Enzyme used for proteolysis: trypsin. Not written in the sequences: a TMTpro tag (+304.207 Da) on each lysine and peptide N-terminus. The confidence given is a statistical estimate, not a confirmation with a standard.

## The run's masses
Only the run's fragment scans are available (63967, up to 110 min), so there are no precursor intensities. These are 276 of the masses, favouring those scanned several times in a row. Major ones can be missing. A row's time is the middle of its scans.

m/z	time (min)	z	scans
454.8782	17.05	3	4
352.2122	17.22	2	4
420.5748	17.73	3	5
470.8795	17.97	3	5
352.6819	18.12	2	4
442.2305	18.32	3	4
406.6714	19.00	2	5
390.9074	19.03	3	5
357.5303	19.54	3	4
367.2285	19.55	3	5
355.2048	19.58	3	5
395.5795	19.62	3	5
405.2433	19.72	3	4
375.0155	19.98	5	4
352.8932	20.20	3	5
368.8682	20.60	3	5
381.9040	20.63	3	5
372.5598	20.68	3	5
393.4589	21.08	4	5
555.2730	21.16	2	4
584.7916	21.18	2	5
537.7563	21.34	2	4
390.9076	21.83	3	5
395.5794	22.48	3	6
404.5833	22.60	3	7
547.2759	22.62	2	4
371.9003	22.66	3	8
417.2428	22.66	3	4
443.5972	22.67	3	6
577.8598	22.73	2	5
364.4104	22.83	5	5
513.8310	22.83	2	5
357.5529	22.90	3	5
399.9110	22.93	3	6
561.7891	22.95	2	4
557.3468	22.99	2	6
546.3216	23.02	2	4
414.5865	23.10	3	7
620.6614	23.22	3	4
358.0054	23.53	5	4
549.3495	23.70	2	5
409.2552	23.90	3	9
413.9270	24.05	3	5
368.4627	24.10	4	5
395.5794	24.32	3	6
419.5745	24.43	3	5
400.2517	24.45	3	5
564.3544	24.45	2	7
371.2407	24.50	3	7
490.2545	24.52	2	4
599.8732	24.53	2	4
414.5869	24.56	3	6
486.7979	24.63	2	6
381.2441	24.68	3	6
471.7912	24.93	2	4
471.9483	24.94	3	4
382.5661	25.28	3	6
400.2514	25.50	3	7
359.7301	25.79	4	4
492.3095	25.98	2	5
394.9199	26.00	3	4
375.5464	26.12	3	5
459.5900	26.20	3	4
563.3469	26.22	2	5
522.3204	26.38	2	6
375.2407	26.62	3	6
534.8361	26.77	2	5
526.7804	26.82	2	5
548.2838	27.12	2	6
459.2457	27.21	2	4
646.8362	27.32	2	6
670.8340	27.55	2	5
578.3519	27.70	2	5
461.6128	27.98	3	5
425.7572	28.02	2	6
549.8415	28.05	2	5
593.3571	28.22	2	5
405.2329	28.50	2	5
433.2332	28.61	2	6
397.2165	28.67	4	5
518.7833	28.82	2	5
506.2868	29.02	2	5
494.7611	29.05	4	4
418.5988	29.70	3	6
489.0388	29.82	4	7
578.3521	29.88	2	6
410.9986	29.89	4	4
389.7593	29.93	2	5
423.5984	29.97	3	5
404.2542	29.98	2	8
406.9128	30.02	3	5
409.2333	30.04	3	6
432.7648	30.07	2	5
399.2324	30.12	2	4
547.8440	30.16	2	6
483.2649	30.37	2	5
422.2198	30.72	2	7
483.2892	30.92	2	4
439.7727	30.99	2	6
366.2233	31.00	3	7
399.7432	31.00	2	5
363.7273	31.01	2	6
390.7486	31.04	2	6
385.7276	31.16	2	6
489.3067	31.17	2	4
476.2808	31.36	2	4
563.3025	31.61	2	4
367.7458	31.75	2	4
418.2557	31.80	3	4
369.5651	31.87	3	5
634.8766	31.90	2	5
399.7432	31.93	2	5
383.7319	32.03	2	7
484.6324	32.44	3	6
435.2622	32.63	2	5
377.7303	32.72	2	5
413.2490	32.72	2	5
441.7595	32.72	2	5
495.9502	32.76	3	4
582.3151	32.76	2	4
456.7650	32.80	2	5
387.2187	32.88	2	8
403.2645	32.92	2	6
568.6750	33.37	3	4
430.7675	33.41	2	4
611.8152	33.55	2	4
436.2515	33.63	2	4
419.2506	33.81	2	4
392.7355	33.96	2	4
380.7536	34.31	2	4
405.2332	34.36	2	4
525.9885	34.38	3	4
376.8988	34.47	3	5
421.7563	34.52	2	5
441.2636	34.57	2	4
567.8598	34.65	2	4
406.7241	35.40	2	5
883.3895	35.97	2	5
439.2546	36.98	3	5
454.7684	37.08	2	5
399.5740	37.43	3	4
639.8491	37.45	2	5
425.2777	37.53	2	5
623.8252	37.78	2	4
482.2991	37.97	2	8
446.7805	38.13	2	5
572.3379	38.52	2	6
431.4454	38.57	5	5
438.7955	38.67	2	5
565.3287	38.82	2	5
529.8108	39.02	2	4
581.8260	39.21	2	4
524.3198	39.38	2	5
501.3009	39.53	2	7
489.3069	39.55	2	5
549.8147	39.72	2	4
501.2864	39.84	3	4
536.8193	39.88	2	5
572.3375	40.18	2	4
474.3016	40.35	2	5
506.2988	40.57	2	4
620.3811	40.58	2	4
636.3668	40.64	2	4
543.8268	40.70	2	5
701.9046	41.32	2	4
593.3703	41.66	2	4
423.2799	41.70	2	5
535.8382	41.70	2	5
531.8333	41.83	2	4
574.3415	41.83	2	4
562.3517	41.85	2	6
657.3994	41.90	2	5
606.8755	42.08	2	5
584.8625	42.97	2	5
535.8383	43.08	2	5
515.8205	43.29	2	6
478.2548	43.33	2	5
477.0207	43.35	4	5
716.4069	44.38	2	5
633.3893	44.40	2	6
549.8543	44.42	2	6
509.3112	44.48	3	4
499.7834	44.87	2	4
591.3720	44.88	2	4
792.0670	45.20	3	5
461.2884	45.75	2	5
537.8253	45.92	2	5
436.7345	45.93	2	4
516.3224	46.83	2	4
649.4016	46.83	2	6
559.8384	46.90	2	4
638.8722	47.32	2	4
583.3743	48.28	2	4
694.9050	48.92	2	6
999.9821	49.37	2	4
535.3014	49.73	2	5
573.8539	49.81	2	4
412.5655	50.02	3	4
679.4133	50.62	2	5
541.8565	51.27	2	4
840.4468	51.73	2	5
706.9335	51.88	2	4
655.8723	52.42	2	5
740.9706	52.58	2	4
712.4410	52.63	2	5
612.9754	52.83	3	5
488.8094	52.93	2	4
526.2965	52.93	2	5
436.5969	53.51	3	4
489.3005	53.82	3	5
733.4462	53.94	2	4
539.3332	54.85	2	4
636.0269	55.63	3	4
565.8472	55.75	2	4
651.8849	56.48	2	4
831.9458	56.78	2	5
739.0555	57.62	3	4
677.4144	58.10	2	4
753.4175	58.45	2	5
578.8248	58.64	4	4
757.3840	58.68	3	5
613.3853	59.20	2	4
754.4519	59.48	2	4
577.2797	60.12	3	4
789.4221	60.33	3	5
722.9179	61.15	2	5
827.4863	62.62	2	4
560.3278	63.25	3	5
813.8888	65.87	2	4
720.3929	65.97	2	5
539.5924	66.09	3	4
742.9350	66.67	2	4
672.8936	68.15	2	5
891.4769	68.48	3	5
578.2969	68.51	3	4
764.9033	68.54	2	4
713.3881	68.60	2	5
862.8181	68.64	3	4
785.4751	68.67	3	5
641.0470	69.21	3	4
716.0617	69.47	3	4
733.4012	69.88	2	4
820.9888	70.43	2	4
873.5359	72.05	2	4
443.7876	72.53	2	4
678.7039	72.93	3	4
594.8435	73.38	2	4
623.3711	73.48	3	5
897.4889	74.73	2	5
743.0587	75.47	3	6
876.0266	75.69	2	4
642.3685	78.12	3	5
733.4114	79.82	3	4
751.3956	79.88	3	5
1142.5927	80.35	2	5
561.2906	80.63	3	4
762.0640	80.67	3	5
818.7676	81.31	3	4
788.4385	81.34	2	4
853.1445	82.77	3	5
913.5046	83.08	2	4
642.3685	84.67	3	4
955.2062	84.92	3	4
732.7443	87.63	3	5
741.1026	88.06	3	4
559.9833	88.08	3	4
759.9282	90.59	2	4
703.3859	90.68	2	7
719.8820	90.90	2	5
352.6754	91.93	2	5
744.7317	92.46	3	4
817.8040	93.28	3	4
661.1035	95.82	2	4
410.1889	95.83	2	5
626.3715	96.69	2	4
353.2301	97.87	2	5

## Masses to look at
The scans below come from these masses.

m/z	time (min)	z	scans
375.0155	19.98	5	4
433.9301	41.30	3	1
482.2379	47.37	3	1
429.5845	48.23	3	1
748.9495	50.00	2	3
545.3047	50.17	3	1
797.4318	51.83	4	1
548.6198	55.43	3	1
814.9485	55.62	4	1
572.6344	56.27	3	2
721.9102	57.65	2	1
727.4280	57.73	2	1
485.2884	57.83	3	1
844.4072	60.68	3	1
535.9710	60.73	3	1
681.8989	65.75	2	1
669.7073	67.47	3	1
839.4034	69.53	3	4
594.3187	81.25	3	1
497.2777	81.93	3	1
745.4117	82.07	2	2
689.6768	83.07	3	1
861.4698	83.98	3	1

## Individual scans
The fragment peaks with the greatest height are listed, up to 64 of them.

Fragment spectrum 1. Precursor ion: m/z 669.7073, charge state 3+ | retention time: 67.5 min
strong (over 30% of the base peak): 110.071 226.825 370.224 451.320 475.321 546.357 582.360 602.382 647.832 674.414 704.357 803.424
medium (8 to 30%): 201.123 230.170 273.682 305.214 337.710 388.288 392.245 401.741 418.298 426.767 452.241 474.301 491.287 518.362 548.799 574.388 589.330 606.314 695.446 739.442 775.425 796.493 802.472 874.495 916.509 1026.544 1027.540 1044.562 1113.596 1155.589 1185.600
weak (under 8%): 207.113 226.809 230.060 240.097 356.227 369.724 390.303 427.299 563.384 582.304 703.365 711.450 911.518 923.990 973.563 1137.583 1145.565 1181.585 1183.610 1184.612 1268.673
Proposed peptides:
- SPLHLEDDTIMK [0.99]
Ions assigned:
110.071 → imm(H)
305.214 → cleaved tag
370.224 → b4 2+
392.245 → b1
426.767 → b5 2+
451.320 → y1
491.287 → b6 2+
548.799 → b7 2+
574.388 → a3
582.360 → y2
602.382 → b3
606.314 → b8 2+
647.832 → b9-H2O 2+
695.446 → y3
703.365 → y9 2+
711.450 → a4
739.442 → b4
796.493 → y4
911.518 → y5
1026.544 → y6
1027.540 → y6 isotope
1137.583 → y7-H2O
1155.589 → y7
1268.673 → y8

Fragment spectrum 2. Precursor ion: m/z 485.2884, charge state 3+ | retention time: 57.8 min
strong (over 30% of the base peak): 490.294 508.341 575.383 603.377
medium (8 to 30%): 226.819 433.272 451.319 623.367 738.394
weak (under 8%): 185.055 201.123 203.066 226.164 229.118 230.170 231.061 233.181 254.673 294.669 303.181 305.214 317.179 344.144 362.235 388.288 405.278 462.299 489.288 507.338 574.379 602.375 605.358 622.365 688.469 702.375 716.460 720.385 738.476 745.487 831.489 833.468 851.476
Proposed peptides:
- GAGLLDDGK [0.99]
Ions assigned:
201.123 → internal-LD-CO
203.066 → internal-DD-CO
226.164 → y1 2+
229.118 → internal-LD
231.061 → internal-DD
254.673 → y2 2+
303.181 → y3-H2O 2+
305.214 → cleaved tag
344.144 → internal-LDD
362.235 → b1
405.278 → a2
433.272 → b2
451.319 → y1
462.299 → a3
490.294 → b3
508.341 → y2
575.383 → a4
603.377 → b4
605.358 → y3-H2O
623.367 → y3
688.469 → a5
716.460 → b5
720.385 → y4-H2O
738.394 → y4
831.489 → b6
833.468 → y5-H2O
851.476 → y5

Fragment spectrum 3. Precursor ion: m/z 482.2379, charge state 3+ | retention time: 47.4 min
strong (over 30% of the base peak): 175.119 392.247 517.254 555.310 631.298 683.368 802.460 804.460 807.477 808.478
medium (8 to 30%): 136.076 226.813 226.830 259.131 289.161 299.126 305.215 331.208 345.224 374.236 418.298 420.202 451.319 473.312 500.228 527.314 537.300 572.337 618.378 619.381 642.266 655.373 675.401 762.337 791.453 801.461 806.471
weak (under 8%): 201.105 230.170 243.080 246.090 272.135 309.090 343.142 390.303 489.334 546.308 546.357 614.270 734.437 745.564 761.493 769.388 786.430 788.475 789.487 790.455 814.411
Proposed peptides:
- SYQMNPMNR [0.99]
Ions assigned:
136.076 → imm(Y)
175.119 → y1
246.090 → internal-MN
259.131 → y4 2+
272.135 → y2-NH3
289.161 → y2
305.215 → cleaved tag
343.142 → internal-MNP
392.247 → b1
420.202 → y3
500.228 → y4-NH3
517.254 → y4
527.314 → a2
537.300 → b2-H2O
555.310 → b2
614.270 → y5-NH3
631.298 → y5
655.373 → a3
683.368 → b3
762.337 → y6
814.411 → b4

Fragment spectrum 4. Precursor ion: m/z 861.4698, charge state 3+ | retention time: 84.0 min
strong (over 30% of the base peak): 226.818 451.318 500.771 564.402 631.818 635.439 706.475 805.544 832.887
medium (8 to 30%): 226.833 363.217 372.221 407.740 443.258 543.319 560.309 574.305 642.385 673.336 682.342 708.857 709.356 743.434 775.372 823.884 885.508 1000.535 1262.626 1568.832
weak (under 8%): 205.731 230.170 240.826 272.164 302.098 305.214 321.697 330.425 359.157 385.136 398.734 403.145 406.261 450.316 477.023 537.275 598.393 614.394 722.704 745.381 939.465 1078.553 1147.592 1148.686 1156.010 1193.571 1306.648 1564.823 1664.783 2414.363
Proposed peptides:
- THVTAADFDTADDIVAALK [0.99]
Ions assigned:
272.164 → b2 2+
302.098 → internal-ADD
305.214 → cleaved tag
321.697 → b3 2+
359.157 → internal-TAAD
363.217 → b4-H2O 2+
372.221 → b4 2+
398.734 → b5-H2O 2+
403.145 → internal-DTAD
406.261 → b1
407.740 → b5 2+
443.258 → b6 2+
451.318 → y1
500.771 → b7 2+
543.319 → b2
564.402 → y2
574.305 → b8 2+
614.394 → a3
631.818 → b9 2+
635.439 → y3
642.385 → b3
673.336 → b10-H2O 2+
682.342 → b10 2+
706.475 → y4
708.857 → b11-H2O 2+
709.356 → b11-H2O 2+ isotope
743.434 → b4
775.372 → b12 2+
805.544 → y5
823.884 → b13-H2O 2+
832.887 → b13 2+
885.508 → b6
1000.535 → b7
1147.592 → b8
1148.686 → y8
1262.626 → b9

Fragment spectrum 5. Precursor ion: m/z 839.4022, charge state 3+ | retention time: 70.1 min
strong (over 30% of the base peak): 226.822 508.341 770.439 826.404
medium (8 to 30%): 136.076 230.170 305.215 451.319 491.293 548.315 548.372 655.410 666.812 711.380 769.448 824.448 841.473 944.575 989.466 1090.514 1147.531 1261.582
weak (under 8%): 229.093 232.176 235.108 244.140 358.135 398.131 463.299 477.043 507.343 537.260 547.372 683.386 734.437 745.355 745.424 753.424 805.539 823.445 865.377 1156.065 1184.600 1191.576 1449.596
Proposed peptides:
- WGYDYTGNADNNAN[Deamidated]FGK [0.85]
Ions assigned:
136.076 → imm(Y)
229.093 → internal-NN
305.215 → cleaved tag
358.135 → internal-GNAD
451.319 → y1
463.299 → a1
491.293 → b1
508.341 → y2
548.315 → b2
655.410 → y3
683.386 → a3
711.380 → b3
770.439 → y4
824.448 → y5-NH3
826.404 → b4
841.473 → y5
989.466 → b5
1090.514 → b6
1147.531 → b7
1261.582 → b8

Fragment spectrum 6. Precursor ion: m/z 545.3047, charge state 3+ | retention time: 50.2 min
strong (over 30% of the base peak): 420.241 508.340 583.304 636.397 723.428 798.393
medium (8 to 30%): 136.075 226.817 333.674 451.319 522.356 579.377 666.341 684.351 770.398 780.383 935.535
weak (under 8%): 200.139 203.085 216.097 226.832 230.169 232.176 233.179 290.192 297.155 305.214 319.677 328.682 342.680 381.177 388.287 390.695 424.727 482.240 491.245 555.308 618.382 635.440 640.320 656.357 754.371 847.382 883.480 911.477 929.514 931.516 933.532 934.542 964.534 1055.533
Proposed peptides:
- DYTNISGAGK [0.99]
Ions assigned:
136.075 → imm(Y)
216.097 → internal-TN
290.192 → y3 2+
305.214 → cleaved tag
420.241 → b1
451.319 → y1
508.340 → y2
555.308 → a2
579.377 → y3
583.304 → b2
636.397 → y4
656.357 → a3
666.341 → b3-H2O
684.351 → b3
723.428 → y5
770.398 → a4
780.383 → b4-H2O
798.393 → b4
883.480 → a5
911.477 → b5
933.532 → y7-NH3
1055.533 → b7

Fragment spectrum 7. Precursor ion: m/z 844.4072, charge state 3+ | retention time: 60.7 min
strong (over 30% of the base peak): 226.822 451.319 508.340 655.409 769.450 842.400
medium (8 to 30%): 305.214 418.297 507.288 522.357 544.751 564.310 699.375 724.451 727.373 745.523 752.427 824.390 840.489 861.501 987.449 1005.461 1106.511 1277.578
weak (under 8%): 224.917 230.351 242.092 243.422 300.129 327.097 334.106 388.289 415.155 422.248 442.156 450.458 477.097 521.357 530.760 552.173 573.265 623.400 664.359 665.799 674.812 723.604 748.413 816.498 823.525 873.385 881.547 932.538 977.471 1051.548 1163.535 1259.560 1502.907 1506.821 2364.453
Compared with scan 5, the neutral mass is about 15.01 Da heavier. The peaks in common include that scan's y1, y2 and y3.
Proposed peptides:
- W[Oxidation]GYDYTGNADNNANFGK [0.90]
Ions assigned:
300.129 → internal-NNA
305.214 → cleaved tag
415.155 → internal-NADN
451.319 → y1
507.288 → b1
508.340 → y2
564.310 → b2
655.409 → y3
699.375 → a3
727.373 → b3
752.427 → y4-NH3
769.450 → y4
824.390 → b4-H2O
840.489 → y5
842.400 → b4
977.471 → a5
987.449 → b5-H2O
1005.461 → b5
1051.548 → y7-NH3
1106.511 → b6
1163.535 → b7
1259.560 → b8-H2O
1277.578 → b8

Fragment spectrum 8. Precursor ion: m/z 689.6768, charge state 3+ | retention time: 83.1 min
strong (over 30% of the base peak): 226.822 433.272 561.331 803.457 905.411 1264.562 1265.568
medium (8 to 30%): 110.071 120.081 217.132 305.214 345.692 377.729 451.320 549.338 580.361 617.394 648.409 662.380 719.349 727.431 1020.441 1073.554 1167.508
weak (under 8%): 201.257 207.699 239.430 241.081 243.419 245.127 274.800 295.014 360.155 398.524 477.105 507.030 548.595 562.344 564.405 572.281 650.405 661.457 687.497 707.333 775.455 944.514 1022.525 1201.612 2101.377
Proposed peptides:
- QQELPFDGEFFYSR [0.99]
Ions assigned:
120.081 → imm(F)
245.127 → y2-NH3
305.214 → cleaved tag
360.155 → internal-PFD
433.272 → b1
561.331 → b2
572.281 → y4
662.380 → a3
719.349 → y5
803.457 → b4
905.411 → y7
1020.441 → y8
1167.508 → y9
1201.612 → b8-H2O
1264.562 → y10
1265.568 → y10 isotope

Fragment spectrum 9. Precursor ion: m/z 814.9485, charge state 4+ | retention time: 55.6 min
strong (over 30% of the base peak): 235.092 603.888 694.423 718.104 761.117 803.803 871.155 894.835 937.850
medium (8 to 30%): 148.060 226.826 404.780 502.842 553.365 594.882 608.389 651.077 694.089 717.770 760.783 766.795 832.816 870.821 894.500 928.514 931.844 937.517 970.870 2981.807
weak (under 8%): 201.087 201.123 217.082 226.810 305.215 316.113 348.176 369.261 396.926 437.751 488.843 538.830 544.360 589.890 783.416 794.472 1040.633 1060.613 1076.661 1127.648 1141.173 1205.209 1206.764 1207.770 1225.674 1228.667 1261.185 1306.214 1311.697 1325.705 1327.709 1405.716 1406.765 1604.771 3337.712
Proposed peptides:
- KAPVTTPSKQEAEQSDAEVISE [0.99]
Ions assigned:
148.060 → y1
217.082 → y2-H2O
235.092 → y2
305.215 → cleaved tag
316.113 → internal-DAE
348.176 → y3
369.261 → b1 2+
404.780 → b2 2+
502.842 → b4 2+
544.360 → b5-H2O 2+
553.365 → b5 2+
594.882 → b6-H2O 2+
603.888 → b6 2+
608.389 → b9 3+
651.077 → b10 3+
694.089 → b11 3+
694.423 → b11 3+ isotope
717.770 → b12 3+
718.104 → b12 3+ isotope
760.783 → b13 3+
761.117 → b13 3+ isotope
870.821 → b16 3+
871.155 → b16 3+ isotope
894.500 → b17 3+
894.835 → b17 3+ isotope
937.517 → b18 3+
1040.633 → b11 2+
1206.764 → b6
1207.770 → b6 isotope

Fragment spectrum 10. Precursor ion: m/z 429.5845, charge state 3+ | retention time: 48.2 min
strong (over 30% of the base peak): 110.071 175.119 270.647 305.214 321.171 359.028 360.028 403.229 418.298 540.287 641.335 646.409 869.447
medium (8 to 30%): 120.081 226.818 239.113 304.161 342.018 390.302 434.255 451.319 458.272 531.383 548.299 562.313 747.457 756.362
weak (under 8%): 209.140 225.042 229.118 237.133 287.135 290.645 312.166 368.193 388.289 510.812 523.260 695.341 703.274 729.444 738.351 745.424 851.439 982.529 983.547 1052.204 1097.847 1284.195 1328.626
Proposed peptides:
- ILDTHVER [0.99]
Ions assigned:
110.071 → imm(H)
175.119 → y1
209.140 → internal-HV-CO
229.118 → internal-LD
237.133 → internal-HV
239.113 → internal-TH
270.647 → y4 2+
287.135 → y2-NH3
304.161 → y2
305.214 → cleaved tag
312.166 → y5-H2O 2+
321.171 → y5 2+
390.302 → a1
403.229 → y3
418.298 → b1
523.260 → y4-NH3
531.383 → b2
540.287 → y4
641.335 → y5
646.409 → b3
729.444 → b4-H2O
738.351 → y6-H2O
747.457 → b4
756.362 → y6
851.439 → y7-H2O
869.447 → y7

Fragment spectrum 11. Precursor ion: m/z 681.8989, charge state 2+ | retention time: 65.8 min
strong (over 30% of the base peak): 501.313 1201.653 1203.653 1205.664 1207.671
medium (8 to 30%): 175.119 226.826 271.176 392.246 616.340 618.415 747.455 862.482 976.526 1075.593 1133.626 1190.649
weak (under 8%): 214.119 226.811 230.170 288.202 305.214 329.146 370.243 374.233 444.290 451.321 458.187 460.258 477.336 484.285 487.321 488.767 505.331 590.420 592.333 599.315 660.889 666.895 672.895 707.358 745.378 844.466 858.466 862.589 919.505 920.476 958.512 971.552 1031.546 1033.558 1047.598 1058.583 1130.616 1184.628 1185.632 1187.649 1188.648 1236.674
Proposed peptides:
- SLLEDGGVIR [0.99]
Ions assigned:
175.119 → y1
214.119 → internal-GGV
271.176 → y2-NH3
288.202 → y2
305.214 → cleaved tag
329.146 → internal-DGGV
370.243 → y3-NH3
392.246 → b1
444.290 → y4
477.336 → a2
484.285 → y5-NH3
487.321 → b2-H2O
501.313 → y5
505.331 → b2
590.420 → a3
599.315 → y6-NH3
616.340 → y6
618.415 → b3
672.895 → prec-H2O 2+
745.378 → y7
747.455 → b4
844.466 → b5-H2O
858.466 → y8
862.482 → b5
919.505 → b6
958.512 → b7-H2O
971.552 → y9
976.526 → b7
1047.598 → a8
1075.593 → b8

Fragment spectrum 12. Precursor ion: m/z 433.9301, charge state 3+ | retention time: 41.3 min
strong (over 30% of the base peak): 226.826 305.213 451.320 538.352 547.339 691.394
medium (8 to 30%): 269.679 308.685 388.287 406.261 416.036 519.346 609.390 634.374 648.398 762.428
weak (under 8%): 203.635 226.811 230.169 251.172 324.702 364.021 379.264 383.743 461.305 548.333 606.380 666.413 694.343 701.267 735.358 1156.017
Proposed peptides:
- EISGASK [0.95]
Ions assigned:
269.679 → y2 2+
305.213 → cleaved tag
324.702 → y4-H2O 2+
406.261 → a1
451.320 → y1
519.346 → a2
538.352 → y2
547.339 → b2
606.380 → a3
609.390 → y3
634.374 → b3
648.398 → y4-H2O
666.413 → y4
691.394 → b4
762.428 → b5

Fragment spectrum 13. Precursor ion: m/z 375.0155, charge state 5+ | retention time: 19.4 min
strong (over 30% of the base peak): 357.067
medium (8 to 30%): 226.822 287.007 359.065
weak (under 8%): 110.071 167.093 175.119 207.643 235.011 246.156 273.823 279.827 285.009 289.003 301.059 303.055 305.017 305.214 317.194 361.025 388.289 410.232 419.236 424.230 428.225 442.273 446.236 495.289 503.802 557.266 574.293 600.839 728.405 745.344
Proposed peptides:
- HTQGHKQEAAR [0.90]
Ions assigned:
110.071 → imm(H)
175.119 → y1
246.156 → y2
305.214 → cleaved tag
317.194 → y3
424.230 → b5-H2O 2+
428.225 → y4-H2O
442.273 → b1
446.236 → y4
495.289 → y6-NH3 2+
503.802 → y6 2+
557.266 → y5-NH3
574.293 → y5
600.839 → y8 2+
728.405 → b4

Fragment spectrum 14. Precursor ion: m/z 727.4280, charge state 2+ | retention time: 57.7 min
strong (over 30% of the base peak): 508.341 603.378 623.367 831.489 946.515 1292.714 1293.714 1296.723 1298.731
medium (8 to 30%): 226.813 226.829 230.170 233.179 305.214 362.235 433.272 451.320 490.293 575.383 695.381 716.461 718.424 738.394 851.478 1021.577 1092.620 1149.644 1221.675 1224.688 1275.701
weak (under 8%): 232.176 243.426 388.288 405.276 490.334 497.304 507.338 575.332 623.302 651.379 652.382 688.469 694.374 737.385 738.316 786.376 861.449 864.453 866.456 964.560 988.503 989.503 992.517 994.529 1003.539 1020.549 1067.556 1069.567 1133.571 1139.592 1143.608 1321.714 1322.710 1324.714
The same neutral mass as scan 2, at another charge and at about the same time. Shared peaks include scan 2's b4, b5, b6, y1, y2, y3, y4 and y5.
Proposed peptides:
- GAGLLDDGK [0.99]
Ions assigned:
305.214 → cleaved tag
362.235 → b1
405.276 → a2
433.272 → b2
451.320 → y1
490.293 → b3
508.341 → y2
575.383 → a4
603.378 → b4
623.367 → y3
688.469 → a5
716.461 → b5
718.424 → prec-H2O 2+
738.394 → y4
831.489 → b6
851.478 → y5
946.515 → b7
964.560 → y6
1003.539 → b8
1021.577 → y7
1092.620 → y8

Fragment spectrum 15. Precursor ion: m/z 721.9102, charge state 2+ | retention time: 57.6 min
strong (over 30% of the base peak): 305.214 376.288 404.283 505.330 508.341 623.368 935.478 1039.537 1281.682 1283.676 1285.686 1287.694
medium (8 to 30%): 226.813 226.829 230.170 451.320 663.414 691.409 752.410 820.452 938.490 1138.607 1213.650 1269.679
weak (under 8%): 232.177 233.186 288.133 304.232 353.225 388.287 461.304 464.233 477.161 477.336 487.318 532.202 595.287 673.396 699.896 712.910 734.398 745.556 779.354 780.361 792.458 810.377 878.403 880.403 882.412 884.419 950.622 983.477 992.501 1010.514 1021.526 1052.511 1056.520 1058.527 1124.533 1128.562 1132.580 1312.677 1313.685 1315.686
Proposed peptides:
- VTWEDGK [0.99]
Ions assigned:
288.133 → internal-TW
305.214 → cleaved tag
376.288 → a1
404.283 → b1
451.320 → y1
477.336 → a2
487.318 → b2-H2O
505.330 → b2
508.341 → y2
532.202 → internal-TWED
623.368 → y3
663.414 → a3
673.396 → b3-H2O
691.409 → b3
712.910 → prec-H2O 2+
734.398 → y4-H2O
752.410 → y4
792.458 → a4
820.452 → b4
935.478 → b5
938.490 → y5
992.501 → b6
1021.526 → y6-H2O
1039.537 → y6

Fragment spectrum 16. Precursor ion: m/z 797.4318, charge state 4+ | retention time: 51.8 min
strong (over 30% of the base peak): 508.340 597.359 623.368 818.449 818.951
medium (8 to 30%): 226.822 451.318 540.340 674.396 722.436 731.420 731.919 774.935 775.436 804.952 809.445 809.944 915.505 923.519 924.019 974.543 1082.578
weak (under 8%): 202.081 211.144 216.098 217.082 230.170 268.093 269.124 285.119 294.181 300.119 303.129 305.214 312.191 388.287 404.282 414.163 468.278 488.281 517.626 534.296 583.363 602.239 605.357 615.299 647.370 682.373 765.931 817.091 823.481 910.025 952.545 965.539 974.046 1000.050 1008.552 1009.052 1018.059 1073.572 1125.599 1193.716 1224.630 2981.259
Proposed peptides:
- VENKNPGNSSPITSESNTVDGK [0.99]
Ions assigned:
202.081 → internal-NS
211.144 → internal-PI
216.098 → internal-NT
217.082 → internal-SE
269.124 → internal-NPG
285.119 → internal-SNT-H2O
303.129 → internal-SNT
305.214 → cleaved tag
312.191 → y3 2+
404.282 → b1
451.318 → y1
508.340 → y2
540.340 → b4 2+
597.359 → b5 2+
605.357 → y3-H2O
615.299 → internal-PITSES
623.368 → y3
647.370 → b3
674.396 → b7 2+
722.436 → y4
731.420 → b8 2+
731.919 → b8 2+ isotope
765.931 → b9-H2O 2+
774.935 → b9 2+
775.436 → b9 2+ isotope
809.445 → b10-H2O 2+
809.944 → b10-NH3 2+
818.449 → b10 2+
818.951 → b10 2+ isotope
823.481 → y5
923.519 → b12 2+
924.019 → b12 2+ isotope
965.539 → b13-NH3 2+
974.046 → b13 2+
974.543 → b13 2+ isotope
1008.552 → b14-H2O 2+
1009.052 → b14-NH3 2+
1073.572 → b15-NH3 2+
1125.599 → b16 2+
1193.716 → b5
1224.630 → b18-NH3 2+

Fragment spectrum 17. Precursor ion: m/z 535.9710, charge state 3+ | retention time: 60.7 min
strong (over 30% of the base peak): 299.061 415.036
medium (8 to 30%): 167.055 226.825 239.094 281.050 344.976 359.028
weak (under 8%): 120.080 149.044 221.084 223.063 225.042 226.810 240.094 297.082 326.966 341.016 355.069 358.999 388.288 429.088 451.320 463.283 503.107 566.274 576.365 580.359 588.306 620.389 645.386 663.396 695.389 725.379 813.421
Proposed peptides:
- SAISFTDEK [0.90]
Ions assigned:
120.080 → imm(F)
451.320 → y1
463.283 → b2
576.365 → b3
580.359 → y2
645.386 → b4-H2O
663.396 → b4
695.389 → y3

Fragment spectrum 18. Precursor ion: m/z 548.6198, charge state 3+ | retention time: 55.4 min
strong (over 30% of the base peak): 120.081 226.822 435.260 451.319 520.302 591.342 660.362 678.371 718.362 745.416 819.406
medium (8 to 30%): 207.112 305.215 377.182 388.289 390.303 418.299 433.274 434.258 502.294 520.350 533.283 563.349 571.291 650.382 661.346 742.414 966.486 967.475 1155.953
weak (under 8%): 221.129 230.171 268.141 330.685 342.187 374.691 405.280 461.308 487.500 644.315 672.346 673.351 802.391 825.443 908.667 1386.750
Proposed peptides:
- GASASFTGQRPGGF [0.99]
Ions assigned:
120.081 → imm(F)
305.215 → cleaved tag
342.187 → internal-GQR
377.182 → y4
405.280 → a2
433.274 → b2
502.294 → b3-H2O
520.302 → b3
533.283 → y5
563.349 → a4
591.342 → b4
644.315 → y6-NH3
650.382 → a5
660.362 → b5-H2O
661.346 → y6
678.371 → b5
718.362 → y7
802.391 → y8-NH3
819.406 → y8
825.443 → b6
966.486 → y9

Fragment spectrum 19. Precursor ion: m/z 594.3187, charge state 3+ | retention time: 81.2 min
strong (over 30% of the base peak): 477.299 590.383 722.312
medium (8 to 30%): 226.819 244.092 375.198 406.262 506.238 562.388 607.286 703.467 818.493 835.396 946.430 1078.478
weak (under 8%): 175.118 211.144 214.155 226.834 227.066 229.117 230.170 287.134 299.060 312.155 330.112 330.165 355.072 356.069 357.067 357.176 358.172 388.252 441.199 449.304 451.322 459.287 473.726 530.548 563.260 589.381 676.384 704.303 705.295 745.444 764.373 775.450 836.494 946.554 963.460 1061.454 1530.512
Proposed peptides:
- TALIDQLDTMAER [0.75]
Ions assigned:
175.118 → y1
229.117 → internal-ID
244.092 → internal-DQ
287.134 → y2-NH3
312.155 → internal-LDT-H2O
330.165 → internal-LDT
357.176 → internal-IDQ
358.172 → y3-NH3
375.198 → y3
406.262 → b1
449.304 → a2
459.287 → b2-H2O
477.299 → b2
506.238 → y4
562.388 → a3
590.383 → b3
607.286 → y5
703.467 → b4
704.303 → y6-H2O
722.312 → y6
818.493 → b5
835.396 → y7
946.430 → y8-NH3
946.554 → b6
963.460 → y8
1061.454 → y9-NH3
1078.478 → y9

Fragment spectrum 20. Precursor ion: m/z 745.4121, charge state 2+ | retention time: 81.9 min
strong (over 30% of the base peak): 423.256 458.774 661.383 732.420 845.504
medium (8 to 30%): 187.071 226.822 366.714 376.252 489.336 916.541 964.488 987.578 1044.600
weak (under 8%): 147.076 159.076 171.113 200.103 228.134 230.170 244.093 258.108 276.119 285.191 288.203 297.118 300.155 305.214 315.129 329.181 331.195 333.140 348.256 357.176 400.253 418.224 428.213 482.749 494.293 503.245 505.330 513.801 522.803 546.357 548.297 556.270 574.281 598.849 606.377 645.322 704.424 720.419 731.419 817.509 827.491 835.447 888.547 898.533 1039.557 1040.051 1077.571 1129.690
Proposed peptides:
- AIGDAIAAGLGEGA [0.99]
Ions assigned:
147.076 → y2
159.076 → internal-DA-CO
171.113 → internal-IG
187.071 → internal-DA
200.103 → internal-AAG
228.134 → internal-GLG
244.093 → internal-GDA
258.108 → y3-H2O
276.119 → y3
300.155 → internal-DAI
305.214 → cleaved tag
315.129 → y4-H2O
333.140 → y4
348.256 → a1
357.176 → internal-IGDA
376.252 → b1
428.213 → y5-H2O
489.336 → b2
503.245 → y6
546.357 → b3
556.270 → y7-H2O
574.281 → y7
645.322 → y8
661.383 → b4
704.424 → a5
732.420 → b5
817.509 → a6
827.491 → b6-H2O
845.504 → b6
888.547 → a7
898.533 → b7-H2O
916.541 → b7
987.578 → b8
1044.600 → b9

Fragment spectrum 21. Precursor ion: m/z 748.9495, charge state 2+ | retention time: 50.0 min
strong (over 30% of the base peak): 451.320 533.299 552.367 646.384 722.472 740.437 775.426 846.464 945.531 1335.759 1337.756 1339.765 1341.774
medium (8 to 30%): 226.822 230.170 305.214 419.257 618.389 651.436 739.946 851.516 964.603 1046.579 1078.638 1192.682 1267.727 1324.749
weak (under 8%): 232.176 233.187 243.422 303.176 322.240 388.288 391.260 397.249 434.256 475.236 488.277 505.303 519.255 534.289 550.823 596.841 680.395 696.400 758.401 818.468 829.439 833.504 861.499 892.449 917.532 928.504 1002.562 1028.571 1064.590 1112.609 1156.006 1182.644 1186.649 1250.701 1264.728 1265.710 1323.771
Proposed peptides:
- NNIEAVTK [0.99]
Ions assigned:
305.214 → cleaved tag
391.260 → a1
419.257 → b1
451.320 → y1
505.303 → a2
533.299 → b2
552.367 → y2
618.389 → a3
646.384 → b3
651.436 → y3
722.472 → y4
739.946 → prec-H2O 2+
740.437 → prec-NH3 2+
758.401 → b4-NH3
775.426 → b4
818.468 → a5
829.439 → b5-NH3
833.504 → y5-H2O
846.464 → b5
851.516 → y5
917.532 → a6
928.504 → b6-NH3
945.531 → b6
964.603 → y6
1028.571 → b7-H2O
1046.579 → b7
1078.638 → y7

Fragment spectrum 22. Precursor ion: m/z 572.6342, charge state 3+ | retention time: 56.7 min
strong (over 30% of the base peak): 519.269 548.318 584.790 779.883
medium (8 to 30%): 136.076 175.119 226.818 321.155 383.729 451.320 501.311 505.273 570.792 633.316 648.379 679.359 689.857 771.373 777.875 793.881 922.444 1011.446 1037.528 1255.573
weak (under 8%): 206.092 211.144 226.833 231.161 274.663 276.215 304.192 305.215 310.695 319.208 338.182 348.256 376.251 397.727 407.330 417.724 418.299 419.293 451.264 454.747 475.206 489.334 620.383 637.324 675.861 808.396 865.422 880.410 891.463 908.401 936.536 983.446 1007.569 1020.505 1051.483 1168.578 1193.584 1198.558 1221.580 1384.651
Proposed peptides:
- RGFEGGQ[Deamidated]MPLYR [0.99]
Ions assigned:
136.076 → imm(Y)
175.119 → y1
211.144 → internal-PL
231.161 → b1 2+
274.663 → y4 2+
305.215 → cleaved tag
321.155 → y2-NH3
338.182 → y2
397.727 → b4 2+
417.724 → b5-NH3 2+
451.264 → y3
454.747 → b6 2+
501.311 → b2-NH3
519.269 → b7 2+
548.318 → y4
584.790 → b8 2+
633.316 → b9 2+
648.379 → b3-NH3
679.359 → y5
689.857 → b10 2+
808.396 → y6
865.422 → y7
891.463 → b6-NH3
922.444 → y8
1020.505 → b7-NH3
1037.528 → b7
1051.483 → y9
1168.578 → b8
1198.558 → y10
1255.573 → y11

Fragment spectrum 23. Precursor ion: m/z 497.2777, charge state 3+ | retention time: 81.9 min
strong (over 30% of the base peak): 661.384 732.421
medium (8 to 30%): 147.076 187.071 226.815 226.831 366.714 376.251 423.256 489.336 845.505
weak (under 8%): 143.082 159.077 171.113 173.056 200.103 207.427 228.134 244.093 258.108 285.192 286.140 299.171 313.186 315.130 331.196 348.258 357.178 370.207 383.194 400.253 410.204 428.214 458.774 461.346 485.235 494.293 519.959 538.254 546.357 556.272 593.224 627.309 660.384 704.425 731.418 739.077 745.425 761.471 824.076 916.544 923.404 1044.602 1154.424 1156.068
The same neutral mass as scan 20, in a different charge state and at about the same time. The peaks in common include that scan's b2, b3, b4, b5, b6, b7, b9 and y2.
Proposed peptides:
- AIGDAIAAGLGEGA [0.99]
Ions assigned:
143.082 → internal-AA
147.076 → y2
159.077 → internal-DA-CO
171.113 → internal-IG
173.056 → internal-GD
187.071 → internal-DA
200.103 → internal-AAG
228.134 → internal-GLG
244.093 → internal-GDA
258.108 → y3-H2O
286.140 → internal-IGD
299.171 → internal-AGLG
313.186 → internal-IAAG
315.130 → y4-H2O
348.258 → a1
357.178 → internal-IGDA
376.251 → b1
428.214 → y5-H2O
461.346 → a2
485.235 → y6-H2O
489.336 → b2
546.357 → b3
556.272 → y7-H2O
627.309 → y8-H2O
661.384 → b4
704.425 → a5
732.421 → b5
845.505 → b6
916.544 → b7
1044.602 → b9

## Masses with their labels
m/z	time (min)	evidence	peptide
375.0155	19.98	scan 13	HTQGHKQEAAR
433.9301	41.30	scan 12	EISGASK
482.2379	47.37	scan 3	SYQMNPMNR
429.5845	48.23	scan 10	ILDTHVER
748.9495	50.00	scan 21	NNIEAVTK
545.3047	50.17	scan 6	DYTNISGAGK
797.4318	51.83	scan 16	VENKNPGNSSPITSESNTVDGK
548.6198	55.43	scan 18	GASASFTGQRPGGF
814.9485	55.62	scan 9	KAPVTTPSKQEAEQSDAEVISE
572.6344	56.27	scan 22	RGFEGGQ[Deamidated]MPLYR
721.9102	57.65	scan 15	VTWEDGK
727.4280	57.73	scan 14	GAGLLDDGK
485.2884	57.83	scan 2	GAGLLDDGK
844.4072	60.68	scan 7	W[Oxidation]GYDYTGNADNNANFGK
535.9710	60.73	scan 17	SAISFTDEK
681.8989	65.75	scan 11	SLLEDGGVIR
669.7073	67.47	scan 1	SPLHLEDDTIMK
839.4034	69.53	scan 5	WGYDYTGNADNNAN[Deamidated]FGK
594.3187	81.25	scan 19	TALIDQLDTMAER (uncertain)
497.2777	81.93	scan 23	AIGDAIAAGLGEGA
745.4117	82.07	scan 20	AIGDAIAAGLGEGA
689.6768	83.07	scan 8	QQELPFDGEFFYSR
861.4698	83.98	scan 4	THVTAADFDTADDIVAALK